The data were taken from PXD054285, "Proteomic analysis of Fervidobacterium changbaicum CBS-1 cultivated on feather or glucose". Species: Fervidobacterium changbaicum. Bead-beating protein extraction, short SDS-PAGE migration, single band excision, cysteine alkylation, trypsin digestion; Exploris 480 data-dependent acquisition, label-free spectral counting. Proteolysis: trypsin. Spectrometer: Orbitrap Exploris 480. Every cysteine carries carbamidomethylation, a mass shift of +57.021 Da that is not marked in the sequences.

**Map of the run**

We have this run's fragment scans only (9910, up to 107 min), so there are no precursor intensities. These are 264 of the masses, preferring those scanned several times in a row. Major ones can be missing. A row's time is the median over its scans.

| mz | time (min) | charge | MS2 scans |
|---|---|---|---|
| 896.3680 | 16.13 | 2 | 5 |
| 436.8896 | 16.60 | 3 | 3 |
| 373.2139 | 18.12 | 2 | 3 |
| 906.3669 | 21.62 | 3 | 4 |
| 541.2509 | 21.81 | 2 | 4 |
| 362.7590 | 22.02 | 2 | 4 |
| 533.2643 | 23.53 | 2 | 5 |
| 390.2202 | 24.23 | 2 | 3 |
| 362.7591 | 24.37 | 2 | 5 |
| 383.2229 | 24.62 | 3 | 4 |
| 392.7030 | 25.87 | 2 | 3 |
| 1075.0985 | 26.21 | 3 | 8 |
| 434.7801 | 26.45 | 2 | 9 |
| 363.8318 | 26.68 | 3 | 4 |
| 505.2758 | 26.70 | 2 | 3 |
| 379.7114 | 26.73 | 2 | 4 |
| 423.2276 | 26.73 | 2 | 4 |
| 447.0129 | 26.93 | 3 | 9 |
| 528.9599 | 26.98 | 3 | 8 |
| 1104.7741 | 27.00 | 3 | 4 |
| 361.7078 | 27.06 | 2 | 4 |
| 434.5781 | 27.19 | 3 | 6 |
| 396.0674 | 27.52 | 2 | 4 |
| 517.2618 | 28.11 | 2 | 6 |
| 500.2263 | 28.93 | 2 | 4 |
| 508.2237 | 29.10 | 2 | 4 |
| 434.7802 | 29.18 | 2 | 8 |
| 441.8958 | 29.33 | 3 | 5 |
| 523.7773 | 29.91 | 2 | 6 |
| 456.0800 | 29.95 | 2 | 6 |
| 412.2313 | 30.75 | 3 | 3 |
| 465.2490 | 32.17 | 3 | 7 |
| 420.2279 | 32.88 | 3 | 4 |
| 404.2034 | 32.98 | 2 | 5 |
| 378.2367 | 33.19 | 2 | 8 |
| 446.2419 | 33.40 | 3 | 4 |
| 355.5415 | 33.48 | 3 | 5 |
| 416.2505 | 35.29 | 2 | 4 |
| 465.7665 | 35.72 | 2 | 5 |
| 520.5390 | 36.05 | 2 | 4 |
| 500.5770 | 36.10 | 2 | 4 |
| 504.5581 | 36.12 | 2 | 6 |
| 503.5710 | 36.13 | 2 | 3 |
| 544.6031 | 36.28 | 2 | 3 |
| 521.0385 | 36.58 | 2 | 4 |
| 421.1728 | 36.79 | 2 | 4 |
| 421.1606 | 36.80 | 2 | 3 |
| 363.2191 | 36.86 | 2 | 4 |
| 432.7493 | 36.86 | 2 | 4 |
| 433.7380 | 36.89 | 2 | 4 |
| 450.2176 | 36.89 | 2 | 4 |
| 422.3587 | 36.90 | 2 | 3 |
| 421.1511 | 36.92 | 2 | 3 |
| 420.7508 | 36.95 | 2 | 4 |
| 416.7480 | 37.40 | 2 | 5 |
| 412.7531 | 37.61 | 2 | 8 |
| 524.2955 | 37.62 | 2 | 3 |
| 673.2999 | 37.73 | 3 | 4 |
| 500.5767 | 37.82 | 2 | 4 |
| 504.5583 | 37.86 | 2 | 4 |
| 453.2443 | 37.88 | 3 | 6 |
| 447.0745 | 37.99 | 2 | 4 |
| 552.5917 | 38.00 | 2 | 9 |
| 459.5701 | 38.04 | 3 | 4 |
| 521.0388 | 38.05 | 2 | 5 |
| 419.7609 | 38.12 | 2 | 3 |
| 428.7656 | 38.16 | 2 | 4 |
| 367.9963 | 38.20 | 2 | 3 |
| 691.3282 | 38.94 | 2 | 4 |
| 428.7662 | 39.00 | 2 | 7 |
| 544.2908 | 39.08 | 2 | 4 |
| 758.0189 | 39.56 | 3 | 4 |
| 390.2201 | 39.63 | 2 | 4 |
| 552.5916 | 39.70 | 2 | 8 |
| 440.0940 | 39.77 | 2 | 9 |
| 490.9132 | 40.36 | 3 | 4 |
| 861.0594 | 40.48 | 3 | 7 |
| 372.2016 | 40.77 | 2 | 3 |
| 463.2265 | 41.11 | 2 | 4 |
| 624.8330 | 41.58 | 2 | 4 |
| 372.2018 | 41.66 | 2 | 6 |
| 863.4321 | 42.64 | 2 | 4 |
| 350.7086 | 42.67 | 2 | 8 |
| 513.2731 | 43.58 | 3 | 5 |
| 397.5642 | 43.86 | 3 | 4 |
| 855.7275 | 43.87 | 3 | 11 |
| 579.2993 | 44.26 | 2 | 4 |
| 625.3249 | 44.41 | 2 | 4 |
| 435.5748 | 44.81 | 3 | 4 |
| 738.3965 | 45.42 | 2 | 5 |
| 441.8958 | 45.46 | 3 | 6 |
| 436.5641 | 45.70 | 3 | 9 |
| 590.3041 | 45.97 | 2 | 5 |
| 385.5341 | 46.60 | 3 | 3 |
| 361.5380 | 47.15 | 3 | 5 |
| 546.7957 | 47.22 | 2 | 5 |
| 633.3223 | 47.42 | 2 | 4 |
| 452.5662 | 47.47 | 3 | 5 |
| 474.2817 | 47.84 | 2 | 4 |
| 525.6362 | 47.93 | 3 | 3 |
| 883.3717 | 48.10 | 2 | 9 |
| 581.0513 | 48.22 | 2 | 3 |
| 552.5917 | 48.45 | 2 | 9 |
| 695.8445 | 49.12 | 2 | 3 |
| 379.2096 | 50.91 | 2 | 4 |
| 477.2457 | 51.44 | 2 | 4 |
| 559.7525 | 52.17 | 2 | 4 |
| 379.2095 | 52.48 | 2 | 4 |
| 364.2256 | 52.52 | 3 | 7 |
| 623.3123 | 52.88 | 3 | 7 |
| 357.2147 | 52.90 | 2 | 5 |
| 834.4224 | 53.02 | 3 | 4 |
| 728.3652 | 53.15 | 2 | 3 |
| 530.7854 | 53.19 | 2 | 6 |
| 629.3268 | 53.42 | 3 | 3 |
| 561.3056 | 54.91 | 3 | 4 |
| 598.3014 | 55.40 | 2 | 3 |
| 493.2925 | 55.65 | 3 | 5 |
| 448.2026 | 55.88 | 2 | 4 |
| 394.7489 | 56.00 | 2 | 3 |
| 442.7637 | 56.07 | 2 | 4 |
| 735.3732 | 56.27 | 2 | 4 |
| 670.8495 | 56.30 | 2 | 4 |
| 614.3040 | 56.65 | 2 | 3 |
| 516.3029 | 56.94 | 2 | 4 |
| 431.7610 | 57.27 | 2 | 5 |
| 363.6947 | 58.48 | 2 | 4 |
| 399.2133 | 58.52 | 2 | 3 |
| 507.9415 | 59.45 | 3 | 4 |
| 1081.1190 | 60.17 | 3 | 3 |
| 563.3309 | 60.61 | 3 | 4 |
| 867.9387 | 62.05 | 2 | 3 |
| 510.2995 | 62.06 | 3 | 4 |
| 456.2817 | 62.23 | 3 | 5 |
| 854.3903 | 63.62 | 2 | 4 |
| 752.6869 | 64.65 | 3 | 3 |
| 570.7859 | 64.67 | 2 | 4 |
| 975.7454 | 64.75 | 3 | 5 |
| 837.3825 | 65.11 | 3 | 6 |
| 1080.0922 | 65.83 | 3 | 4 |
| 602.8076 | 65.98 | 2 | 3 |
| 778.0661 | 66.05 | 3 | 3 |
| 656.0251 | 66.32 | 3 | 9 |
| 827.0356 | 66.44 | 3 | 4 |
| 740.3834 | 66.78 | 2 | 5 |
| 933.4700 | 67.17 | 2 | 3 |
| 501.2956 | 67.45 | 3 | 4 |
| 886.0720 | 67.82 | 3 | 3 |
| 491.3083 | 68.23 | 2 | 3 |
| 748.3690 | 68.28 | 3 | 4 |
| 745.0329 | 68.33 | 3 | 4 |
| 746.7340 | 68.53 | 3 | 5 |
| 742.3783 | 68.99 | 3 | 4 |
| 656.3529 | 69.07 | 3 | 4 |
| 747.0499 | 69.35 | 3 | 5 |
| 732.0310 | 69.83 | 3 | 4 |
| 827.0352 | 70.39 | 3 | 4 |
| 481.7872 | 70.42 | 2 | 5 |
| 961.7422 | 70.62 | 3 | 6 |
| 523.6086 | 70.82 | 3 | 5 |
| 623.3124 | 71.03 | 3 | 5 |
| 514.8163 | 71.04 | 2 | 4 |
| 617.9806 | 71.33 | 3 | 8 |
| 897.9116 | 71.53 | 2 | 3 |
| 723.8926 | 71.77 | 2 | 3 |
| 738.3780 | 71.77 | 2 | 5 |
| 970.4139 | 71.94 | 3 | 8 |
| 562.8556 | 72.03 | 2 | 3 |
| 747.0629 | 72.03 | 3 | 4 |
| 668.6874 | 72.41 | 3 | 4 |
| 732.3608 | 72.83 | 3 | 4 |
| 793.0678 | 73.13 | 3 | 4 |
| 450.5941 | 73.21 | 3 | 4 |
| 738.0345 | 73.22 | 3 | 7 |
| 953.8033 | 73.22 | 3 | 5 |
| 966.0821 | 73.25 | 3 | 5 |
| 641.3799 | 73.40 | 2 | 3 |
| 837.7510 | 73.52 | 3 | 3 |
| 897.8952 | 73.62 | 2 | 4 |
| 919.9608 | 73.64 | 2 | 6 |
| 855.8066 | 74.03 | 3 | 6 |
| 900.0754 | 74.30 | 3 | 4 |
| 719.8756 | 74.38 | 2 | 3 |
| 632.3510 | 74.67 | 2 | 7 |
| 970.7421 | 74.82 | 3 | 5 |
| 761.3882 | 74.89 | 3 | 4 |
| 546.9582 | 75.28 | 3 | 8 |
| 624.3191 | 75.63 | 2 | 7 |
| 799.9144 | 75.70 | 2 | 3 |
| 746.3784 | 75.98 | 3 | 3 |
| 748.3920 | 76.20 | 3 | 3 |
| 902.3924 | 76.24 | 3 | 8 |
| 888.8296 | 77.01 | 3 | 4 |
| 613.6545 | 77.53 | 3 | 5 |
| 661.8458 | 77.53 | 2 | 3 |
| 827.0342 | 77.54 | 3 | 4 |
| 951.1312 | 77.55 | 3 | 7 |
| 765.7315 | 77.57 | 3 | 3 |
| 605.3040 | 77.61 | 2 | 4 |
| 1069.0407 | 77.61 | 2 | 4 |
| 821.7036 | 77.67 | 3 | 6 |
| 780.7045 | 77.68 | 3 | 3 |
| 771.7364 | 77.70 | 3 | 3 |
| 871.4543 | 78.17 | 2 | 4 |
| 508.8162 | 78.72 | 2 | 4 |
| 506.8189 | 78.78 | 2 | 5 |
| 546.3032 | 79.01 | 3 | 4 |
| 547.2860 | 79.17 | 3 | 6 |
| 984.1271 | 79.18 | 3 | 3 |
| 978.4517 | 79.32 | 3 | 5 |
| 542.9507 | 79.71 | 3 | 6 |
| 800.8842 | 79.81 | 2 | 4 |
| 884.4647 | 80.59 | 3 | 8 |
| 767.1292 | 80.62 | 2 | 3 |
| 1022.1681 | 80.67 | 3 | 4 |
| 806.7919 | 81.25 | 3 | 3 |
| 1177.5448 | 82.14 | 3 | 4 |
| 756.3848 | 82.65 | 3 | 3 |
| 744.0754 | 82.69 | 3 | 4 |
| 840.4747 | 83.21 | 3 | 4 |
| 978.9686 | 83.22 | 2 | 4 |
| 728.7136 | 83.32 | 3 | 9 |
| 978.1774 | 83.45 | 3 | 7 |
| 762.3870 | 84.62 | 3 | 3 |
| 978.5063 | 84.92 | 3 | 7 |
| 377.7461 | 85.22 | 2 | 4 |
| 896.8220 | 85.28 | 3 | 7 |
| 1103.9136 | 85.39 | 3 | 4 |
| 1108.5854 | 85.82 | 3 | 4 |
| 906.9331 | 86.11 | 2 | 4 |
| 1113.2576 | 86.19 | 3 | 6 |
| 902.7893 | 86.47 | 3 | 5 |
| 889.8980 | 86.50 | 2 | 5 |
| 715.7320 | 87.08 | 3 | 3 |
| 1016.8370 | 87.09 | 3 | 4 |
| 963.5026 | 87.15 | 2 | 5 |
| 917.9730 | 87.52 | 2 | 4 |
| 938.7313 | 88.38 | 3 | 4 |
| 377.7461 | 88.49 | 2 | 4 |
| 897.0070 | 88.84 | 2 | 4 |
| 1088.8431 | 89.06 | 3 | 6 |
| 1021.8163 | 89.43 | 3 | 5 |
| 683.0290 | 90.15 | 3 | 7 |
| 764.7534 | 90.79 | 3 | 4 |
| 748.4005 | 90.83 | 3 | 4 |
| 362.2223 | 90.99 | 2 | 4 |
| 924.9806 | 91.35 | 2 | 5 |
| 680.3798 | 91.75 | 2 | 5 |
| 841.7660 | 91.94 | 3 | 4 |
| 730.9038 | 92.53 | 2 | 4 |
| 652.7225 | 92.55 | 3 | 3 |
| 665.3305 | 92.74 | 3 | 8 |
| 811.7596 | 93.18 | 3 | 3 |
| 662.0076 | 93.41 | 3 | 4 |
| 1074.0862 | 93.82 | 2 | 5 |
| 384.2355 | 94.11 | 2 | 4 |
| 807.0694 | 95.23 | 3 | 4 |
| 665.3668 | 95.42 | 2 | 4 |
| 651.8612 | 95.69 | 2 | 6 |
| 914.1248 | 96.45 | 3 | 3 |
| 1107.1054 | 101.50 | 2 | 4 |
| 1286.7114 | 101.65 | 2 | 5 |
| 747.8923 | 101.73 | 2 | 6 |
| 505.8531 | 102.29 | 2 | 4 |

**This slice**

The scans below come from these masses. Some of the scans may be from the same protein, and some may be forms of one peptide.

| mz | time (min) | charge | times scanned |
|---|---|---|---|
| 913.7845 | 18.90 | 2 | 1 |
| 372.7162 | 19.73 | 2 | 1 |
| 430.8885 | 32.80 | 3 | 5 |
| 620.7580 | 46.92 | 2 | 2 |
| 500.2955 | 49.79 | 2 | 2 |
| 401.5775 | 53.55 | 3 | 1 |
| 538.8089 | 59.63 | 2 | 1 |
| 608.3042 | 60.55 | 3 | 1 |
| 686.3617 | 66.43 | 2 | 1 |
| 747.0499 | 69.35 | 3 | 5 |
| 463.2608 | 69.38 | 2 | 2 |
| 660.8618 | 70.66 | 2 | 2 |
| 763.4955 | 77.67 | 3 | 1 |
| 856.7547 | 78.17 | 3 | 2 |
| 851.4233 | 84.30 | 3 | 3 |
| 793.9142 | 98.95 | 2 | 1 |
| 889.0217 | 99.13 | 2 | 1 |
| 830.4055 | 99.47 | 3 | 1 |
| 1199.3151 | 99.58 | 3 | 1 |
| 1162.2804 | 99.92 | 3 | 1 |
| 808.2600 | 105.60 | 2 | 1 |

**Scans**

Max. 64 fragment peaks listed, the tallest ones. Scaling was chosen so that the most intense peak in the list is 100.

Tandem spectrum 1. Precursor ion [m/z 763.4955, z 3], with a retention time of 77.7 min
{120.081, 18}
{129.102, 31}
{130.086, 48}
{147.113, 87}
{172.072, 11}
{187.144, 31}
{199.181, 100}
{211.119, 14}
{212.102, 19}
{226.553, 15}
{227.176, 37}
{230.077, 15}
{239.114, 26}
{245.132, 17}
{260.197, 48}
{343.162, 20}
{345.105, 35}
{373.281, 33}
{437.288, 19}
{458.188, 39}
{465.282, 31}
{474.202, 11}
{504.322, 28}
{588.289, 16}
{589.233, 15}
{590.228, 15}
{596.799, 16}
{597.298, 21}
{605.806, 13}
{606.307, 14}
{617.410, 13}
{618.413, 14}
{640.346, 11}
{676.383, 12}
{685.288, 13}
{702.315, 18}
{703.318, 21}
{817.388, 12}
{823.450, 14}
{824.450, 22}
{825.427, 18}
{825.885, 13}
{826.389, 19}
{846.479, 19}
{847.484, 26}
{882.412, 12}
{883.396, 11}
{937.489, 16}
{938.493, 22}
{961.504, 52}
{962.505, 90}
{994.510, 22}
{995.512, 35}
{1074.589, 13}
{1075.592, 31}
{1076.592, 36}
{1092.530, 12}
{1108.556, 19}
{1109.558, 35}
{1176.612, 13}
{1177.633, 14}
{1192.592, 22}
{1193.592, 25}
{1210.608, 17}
Sequence: unknown

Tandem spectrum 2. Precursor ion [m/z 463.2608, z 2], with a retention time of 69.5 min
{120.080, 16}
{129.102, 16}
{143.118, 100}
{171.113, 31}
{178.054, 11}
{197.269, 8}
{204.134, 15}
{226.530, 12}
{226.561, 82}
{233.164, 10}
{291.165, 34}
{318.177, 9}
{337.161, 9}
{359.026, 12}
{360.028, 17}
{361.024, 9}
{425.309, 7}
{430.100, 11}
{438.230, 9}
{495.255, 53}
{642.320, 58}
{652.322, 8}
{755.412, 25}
Sequence: GIIFGFSGK
Match probability: 99%
Matched peaks:
  143.118 a2
  642.320 y6
  495.255 y5
  291.165 y3
  171.113 b2
  755.412 y7
  129.102 y1-18
  120.080 imm F
  204.134 y2
  318.177 int IFG
  438.230 y4

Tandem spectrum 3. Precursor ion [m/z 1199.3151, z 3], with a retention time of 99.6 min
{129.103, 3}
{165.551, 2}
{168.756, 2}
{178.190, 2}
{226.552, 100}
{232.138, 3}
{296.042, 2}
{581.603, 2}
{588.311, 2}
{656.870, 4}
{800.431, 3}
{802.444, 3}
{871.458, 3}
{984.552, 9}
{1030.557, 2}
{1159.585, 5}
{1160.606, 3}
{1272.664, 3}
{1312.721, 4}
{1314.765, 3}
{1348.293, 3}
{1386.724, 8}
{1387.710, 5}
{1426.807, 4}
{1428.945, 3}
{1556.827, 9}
Sequence: KAMLQDIAILTGGIVASEEVGINLEDLTLQDLGR
Match probability: 90%
Matched peaks:
  1556.827 y14
  984.552 b9
  1386.724 y12
  1159.585 y10
  656.870 b13^2+
  1312.721 b13
  1272.664 y11
  800.431 b7
  802.444 y7
  232.138 y2
  871.458 b8
  588.311 y5
  1030.557 y9

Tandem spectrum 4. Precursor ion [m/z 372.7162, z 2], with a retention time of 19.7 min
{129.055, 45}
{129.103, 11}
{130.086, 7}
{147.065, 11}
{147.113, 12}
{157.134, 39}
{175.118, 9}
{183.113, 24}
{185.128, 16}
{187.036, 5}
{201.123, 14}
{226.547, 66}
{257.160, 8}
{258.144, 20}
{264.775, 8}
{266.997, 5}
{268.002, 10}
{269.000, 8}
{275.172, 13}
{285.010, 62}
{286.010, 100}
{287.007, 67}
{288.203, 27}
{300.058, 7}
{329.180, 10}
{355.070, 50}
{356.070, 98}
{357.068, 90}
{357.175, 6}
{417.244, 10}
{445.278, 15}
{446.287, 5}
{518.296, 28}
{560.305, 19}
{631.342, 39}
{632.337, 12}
Sequence: LADINAK
Match probability: 75%
Alternatives: none of these 25%
Matched peaks:
  631.342 y6
  157.134 a2
  560.305 y5
  185.128 b2
  445.278 y4
  201.123 y2-17
  147.113 y1
  129.103 y1-18
  130.086 y1-17

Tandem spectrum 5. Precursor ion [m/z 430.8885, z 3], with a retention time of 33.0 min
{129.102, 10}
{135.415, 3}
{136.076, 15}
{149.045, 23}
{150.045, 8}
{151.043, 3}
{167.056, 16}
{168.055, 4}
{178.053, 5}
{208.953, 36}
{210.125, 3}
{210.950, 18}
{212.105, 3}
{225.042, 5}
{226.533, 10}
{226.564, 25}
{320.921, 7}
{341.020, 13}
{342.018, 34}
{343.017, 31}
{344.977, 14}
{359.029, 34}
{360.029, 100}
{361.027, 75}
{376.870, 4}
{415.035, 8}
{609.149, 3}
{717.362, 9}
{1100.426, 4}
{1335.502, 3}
Sequence: not identified

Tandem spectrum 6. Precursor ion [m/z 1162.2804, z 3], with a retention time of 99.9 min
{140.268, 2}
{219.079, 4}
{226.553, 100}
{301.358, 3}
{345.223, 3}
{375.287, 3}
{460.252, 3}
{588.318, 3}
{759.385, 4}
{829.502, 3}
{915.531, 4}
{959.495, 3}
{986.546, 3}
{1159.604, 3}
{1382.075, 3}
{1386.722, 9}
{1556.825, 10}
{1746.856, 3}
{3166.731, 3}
Sequence: AM(ox)LQDIAILTGGIVASEEVGINLEDLTLQDLGR selected as M+1
Match probability: 90%
Matched peaks:
  1556.825 y14
  1386.722 y12
  759.385 b7
  915.531 y8
  219.079 b2
  460.252 y4
  588.318 y5
  1159.604 y10
  345.223 y3

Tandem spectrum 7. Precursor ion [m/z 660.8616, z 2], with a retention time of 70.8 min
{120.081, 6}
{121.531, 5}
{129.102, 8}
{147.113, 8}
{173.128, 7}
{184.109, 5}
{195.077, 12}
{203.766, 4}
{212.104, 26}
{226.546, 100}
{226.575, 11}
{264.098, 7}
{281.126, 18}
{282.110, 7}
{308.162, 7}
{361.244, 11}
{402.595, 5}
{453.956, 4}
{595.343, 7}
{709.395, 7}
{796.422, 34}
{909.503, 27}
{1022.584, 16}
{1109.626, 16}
Sequence: NPSLLSNSFTLK
Match probability: 99%
Matched peaks:
  796.422 y7
  909.503 y8
  212.104 b2
  281.126 b3-18
  1109.626 y10
  1022.584 y9
  195.077 b2-17
  361.244 y3
  147.113 y1
  129.102 y1-18
  709.395 y6
  282.110 b3-17
  595.343 y5
  120.081 imm F
  184.109 a2

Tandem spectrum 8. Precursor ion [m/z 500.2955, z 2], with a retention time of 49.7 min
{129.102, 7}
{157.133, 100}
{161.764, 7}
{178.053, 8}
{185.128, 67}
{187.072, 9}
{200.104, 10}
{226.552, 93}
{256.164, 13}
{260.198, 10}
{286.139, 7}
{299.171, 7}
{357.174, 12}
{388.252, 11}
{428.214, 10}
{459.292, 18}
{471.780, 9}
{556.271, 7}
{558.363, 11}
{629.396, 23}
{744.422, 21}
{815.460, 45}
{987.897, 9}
Sequence: ALADAVAQIK
Match probability: 99%
Matched peaks:
  157.133 a2
  185.128 b2
  815.460 y8
  629.396 y6
  744.422 y7
  459.292 y4
  256.164 b3
  357.174 int ADAV
  388.252 y3
  558.363 y5
  200.104 int AQ
  260.198 y2
  187.072 int AD
  129.102 y1-18
  286.139 int DAV
  299.171 int VAQ

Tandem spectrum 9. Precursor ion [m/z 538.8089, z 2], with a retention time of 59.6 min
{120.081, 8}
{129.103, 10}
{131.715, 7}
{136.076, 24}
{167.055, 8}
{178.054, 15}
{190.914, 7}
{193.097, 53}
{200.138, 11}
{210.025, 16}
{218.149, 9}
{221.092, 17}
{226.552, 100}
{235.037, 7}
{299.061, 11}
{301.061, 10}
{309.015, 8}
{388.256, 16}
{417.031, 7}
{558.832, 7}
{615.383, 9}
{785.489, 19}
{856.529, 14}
Sequence: GYAGLNIGIAK
Match probability: 99%
Matched peaks:
  193.097 a2
  136.076 imm Y
  785.489 y8
  221.092 b2
  388.256 y4
  856.529 y9
  200.138 y2-18
  129.103 y1-18
  218.149 y2
  615.383 y6

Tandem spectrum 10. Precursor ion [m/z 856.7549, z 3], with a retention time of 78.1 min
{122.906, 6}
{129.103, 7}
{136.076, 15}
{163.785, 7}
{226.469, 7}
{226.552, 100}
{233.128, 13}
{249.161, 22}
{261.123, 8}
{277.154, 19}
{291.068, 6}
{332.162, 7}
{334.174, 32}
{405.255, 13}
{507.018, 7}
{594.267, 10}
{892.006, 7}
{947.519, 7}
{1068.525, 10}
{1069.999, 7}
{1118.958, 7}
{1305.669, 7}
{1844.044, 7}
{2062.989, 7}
Sequence: IYGVPYAFDGPALM(ox)YNKDYVQK
Match probability: 60%
Alternatives: none of these 40%
Matched peaks:
  334.174 b3
  249.161 a2
  277.154 b2
  136.076 imm Y
  1068.525 y18^2+
  594.267 y9-17^2+
  129.103 y1-18
  332.162 int PYA

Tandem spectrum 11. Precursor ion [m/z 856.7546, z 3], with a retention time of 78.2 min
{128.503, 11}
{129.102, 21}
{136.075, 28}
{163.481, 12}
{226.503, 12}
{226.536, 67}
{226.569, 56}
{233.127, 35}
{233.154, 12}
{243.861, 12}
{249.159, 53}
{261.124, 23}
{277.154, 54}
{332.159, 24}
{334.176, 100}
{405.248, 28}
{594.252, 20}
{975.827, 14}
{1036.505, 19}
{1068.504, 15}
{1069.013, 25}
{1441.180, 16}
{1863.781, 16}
Sequence: IYGVPYAFDGPALM(ox)YNKDYVQK
Match probability: 60%
Alternatives: none of these 40%
Matched peaks:
  334.176 b3
  277.154 b2
  249.159 a2
  136.075 imm Y
  1069.013 y18^2+ iso1
  332.159 int PYA
  129.102 y1-18
  594.252 int PYAFD
  1036.505 y18-64^2+
  1068.504 y18^2+

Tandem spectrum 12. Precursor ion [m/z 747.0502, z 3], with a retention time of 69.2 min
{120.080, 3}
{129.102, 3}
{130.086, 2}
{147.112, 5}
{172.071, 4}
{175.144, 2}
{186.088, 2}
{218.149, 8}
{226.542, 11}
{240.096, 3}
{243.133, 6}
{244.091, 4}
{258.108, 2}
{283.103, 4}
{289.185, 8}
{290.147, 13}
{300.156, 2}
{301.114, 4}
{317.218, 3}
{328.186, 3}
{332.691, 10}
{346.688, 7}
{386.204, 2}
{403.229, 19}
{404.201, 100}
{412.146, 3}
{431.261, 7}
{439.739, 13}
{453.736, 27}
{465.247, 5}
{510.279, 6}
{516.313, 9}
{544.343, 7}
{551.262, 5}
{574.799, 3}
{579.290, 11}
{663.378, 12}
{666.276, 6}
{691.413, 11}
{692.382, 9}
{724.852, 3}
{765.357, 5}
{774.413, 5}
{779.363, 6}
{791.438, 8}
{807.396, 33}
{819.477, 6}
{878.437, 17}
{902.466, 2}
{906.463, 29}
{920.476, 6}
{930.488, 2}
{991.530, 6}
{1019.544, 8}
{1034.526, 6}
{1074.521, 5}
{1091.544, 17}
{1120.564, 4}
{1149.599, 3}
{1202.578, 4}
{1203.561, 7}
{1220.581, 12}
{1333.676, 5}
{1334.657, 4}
Sequence: unassigned

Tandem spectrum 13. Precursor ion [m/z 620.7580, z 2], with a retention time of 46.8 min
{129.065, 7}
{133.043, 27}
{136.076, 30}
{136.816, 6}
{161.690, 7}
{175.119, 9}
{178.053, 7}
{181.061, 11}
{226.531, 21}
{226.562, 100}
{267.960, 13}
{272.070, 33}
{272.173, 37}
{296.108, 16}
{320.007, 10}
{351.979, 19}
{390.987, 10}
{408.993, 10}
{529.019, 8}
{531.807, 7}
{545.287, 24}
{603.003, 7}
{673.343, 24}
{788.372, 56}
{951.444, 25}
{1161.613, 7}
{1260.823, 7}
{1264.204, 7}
Sequence: unassigned

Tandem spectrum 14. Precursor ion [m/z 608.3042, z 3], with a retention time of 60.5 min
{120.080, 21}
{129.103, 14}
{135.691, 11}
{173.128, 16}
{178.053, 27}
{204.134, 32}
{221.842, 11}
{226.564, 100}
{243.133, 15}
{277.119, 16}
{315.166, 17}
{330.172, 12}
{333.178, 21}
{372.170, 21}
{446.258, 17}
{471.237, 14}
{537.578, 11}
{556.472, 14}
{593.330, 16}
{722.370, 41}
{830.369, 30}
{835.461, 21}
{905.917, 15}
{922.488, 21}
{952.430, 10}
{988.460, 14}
Sequence: FSHVSTGGGASLEFLEGK
Match probability: 99%
Matched peaks:
  722.370 y6
  204.134 y2
  830.369 b9
  333.178 y3
  922.488 y8
  120.080 imm F
  372.170 b3
  835.461 y7
  315.166 y3-18
  446.258 y4
  593.330 y5
  277.119 int EF
  243.133 int LE
  471.237 b4
  988.460 b11
  129.103 y1-18

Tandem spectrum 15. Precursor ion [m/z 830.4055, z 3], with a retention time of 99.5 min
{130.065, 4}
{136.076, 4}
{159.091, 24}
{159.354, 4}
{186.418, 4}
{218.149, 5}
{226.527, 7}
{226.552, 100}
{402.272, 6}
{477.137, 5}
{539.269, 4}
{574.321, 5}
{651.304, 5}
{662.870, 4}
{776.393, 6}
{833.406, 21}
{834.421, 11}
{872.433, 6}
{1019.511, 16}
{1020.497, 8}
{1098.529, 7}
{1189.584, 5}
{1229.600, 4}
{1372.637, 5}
Sequence: YGLPMPNVPEMAAVWGAMGDALAK
Match probability: 90%
Matched peaks:
  159.091 imm W
  833.406 y9
  1019.511 y10
  1098.529 b10
  872.433 b8
  776.393 y8
  402.272 y4
  1189.584 y12
  218.149 y2
  574.321 y6
  136.076 imm Y

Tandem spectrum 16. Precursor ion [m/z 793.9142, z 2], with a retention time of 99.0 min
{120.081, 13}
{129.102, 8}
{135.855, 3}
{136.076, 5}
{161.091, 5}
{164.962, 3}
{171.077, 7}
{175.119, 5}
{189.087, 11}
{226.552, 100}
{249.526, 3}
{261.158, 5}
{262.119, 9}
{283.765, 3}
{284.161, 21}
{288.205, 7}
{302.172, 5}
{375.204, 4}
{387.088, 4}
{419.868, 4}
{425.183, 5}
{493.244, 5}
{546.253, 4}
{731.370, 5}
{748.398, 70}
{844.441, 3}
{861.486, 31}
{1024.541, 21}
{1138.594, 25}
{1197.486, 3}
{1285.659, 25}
Sequence: STIFNYLPFSELR
Match probability: 99%
Matched peaks:
  748.398 y6
  861.486 y7
  1138.594 y9
  1285.659 y10
  284.161 b3-18
  1024.541 y8
  120.081 imm F
  189.087 b2
  262.119 int FN
  288.205 y2
  171.077 b2-18
  175.119 y1
  136.076 imm Y
  425.183 int FNY
  261.158 int IF
  161.091 a2
  302.172 b3
  731.370 y6-17
  375.204 int IFN
  546.253 b5-17

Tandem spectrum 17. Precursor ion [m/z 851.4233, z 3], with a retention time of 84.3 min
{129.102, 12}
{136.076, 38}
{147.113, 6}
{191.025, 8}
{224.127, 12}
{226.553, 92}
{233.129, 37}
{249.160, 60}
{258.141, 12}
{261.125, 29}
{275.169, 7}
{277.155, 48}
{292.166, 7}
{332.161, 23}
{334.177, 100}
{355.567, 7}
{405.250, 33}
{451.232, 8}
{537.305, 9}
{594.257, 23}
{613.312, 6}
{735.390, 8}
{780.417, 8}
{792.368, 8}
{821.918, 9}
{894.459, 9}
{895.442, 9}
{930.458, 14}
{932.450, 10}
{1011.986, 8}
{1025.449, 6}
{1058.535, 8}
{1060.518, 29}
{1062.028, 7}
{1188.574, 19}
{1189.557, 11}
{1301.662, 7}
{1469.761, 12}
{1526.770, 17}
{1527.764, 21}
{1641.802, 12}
Sequence: IYGVPYAFDGPALMYNKDYVQK
Match probability: 99%
Matched peaks:
  334.177 b3
  249.160 a2
  277.155 b2
  136.076 imm Y
  233.129 int PY-28
  261.125 int PY
  1060.518 y18^2+
  332.161 int PYA
  594.257 int PYAFD
  1527.764 y13 iso1
  1188.574 y9
  1526.770 y13
  930.458 y16^2+
  1641.802 y14
  258.141 y2-17
  1469.761 y12
  129.102 y1-18
  537.305 y4
  894.459 y7
  1011.986 y17^2+
  780.417 y6
  735.390 y12^2+
  1301.662 y10
  275.169 y2
  147.113 y1

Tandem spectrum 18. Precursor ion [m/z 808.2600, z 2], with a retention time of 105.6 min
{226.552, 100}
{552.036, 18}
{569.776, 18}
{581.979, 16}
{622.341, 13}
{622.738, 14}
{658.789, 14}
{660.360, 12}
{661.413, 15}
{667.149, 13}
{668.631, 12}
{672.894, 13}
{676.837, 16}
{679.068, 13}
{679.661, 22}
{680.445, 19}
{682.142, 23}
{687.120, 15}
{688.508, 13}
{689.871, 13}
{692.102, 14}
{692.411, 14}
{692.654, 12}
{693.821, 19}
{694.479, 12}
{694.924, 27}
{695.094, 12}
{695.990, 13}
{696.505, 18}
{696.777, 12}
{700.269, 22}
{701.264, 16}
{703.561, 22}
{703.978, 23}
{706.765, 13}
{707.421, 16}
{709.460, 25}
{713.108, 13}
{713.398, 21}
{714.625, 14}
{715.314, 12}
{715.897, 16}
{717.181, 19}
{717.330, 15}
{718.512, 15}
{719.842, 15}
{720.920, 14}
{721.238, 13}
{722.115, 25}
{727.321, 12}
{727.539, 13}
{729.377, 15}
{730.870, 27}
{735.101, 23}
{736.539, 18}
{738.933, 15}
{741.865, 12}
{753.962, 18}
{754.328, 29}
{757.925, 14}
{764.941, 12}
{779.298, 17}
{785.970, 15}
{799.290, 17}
Sequence: unknown

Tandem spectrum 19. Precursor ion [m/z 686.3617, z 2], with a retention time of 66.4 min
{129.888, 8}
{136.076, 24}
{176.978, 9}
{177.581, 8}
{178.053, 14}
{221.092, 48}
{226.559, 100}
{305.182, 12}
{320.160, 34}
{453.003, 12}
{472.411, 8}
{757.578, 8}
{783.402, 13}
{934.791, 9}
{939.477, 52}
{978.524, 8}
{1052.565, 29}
Sequence: YGVIGVSYDISAK
Match probability: 90%
Matched peaks:
  939.477 y9
  221.092 b2
  320.160 b3
  1052.565 y10
  136.076 imm Y
  305.182 y3

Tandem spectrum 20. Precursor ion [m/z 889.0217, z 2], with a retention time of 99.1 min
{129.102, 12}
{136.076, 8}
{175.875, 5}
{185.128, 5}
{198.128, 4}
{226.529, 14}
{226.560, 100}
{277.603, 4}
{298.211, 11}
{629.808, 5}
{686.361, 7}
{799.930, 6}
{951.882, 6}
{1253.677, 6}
Sequence: LALLLSDYSILIVDTK
Match probability: 60%
Alternatives: none of these 40%
Matched peaks:
  129.102 y1-18
  298.211 b3
  136.076 imm Y
  1253.677 y11
  185.128 b2

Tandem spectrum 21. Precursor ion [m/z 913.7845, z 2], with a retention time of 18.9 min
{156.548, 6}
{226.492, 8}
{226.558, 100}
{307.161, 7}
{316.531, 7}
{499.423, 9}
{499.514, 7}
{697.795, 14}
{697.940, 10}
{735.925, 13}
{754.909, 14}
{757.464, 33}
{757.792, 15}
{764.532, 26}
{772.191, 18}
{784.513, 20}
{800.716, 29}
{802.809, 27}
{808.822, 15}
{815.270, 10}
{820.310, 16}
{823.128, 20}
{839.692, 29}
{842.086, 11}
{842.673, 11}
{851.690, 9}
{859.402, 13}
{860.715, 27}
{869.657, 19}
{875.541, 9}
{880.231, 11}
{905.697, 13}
Sequence: unknown

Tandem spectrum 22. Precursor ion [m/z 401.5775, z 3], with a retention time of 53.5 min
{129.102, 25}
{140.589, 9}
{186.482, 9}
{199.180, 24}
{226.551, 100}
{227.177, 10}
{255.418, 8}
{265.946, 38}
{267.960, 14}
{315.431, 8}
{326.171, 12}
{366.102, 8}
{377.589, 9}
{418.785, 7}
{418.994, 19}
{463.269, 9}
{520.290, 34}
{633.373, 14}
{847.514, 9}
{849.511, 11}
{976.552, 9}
Sequence: LIETLIGGMKK
Match probability: 99%
Matched peaks:
  520.290 y5
  129.102 y1-18
  199.180 a2
  633.373 y6
  227.177 b2
  463.269 y4
  976.552 y9
  847.514 y8

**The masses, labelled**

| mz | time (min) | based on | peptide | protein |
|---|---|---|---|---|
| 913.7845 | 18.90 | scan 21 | unlabelled | - |
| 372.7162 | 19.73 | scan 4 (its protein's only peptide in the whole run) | LADINAK (uncertain) | flgK, if the peptide is right (rests on one peptide) |
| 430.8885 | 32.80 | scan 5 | unlabelled | - |
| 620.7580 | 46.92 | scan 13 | unlabelled | - |
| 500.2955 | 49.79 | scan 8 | ALADAVAQIK | Maltose ABC transporter substrate-binding protein (A0ABX5QQG3) |
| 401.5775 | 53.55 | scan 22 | LIETLIGGMKK | Outer membrane protein beta-barrel domain-containing protein (A0ABX5QSJ7) |
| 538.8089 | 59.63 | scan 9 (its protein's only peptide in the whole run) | GYAGLNIGIAK | DUF5723 domain-containing protein (A0ABX5QSX5) (rests on one peptide) |
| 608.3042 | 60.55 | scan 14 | FSHVSTGGGASLEFLEGK | pgk |
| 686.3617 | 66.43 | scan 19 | YGVIGVSYDISAK | Outer membrane protein beta-barrel domain-containing protein (A0ABX5QSJ7) |
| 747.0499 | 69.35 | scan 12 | unlabelled | - |
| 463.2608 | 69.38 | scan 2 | GIIFGFSGK | Outer membrane protein beta-barrel domain-containing protein (A0ABX5QSJ7) |
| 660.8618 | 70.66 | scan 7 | NPSLLSNSFTLK | Outer membrane protein beta-barrel domain-containing protein (A0ABX5QSJ7) |
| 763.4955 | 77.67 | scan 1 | unlabelled | - |
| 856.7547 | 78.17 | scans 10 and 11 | IYGVPYAFDGPALM(ox)YNKDYVQK (uncertain) | Maltose ABC transporter substrate-binding protein (A0ABX5QQG3), if the peptide is right |
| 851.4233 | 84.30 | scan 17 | IYGVPYAFDGPALMYNKDYVQK | Maltose ABC transporter substrate-binding protein (A0ABX5QQG3) |
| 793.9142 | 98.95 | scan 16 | STIFNYLPFSELR | Outer membrane protein beta-barrel domain-containing protein (A0ABX5QSJ7) |
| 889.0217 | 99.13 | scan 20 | LALLLSDYSILIVDTK (uncertain) | - |
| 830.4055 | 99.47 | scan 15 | YGLPMPNVPEMAAVWGAMGDALAK | Maltose ABC transporter substrate-binding protein (A0ABX5QQG3) |
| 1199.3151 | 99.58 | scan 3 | KAMLQDIAILTGGIVASEEVGINLEDLTLQDLGR | groL |
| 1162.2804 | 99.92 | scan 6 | AM(ox)LQDIAILTGGIVASEEVGINLEDLTLQDLGR selected as M+1 | groL |
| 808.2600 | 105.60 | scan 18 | unlabelled | - |

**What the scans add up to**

- Scans 2, 7, 16, 19 and 22: 5 peptides of Outer membrane protein beta-barrel domain-containing protein (CBS1_06580, A0ABX5QSJ7). These scans cover residues 81-138 of its 239 residues.
- Scans 3 and 6: 2 peptides of Chaperonin GroEL (groL, A0ABX5QTC8). These scans cover residues 284-317 of its 538 residues.
- Scans 8, 15 and 17: 3 peptides of Maltose ABC transporter substrate-binding protein (CBS1_02385, A0ABX5QQG3). These scans cover residues 119-140, 348-371 and 382-391 of its 395 residues. Scans 10 and 11 may belong here too.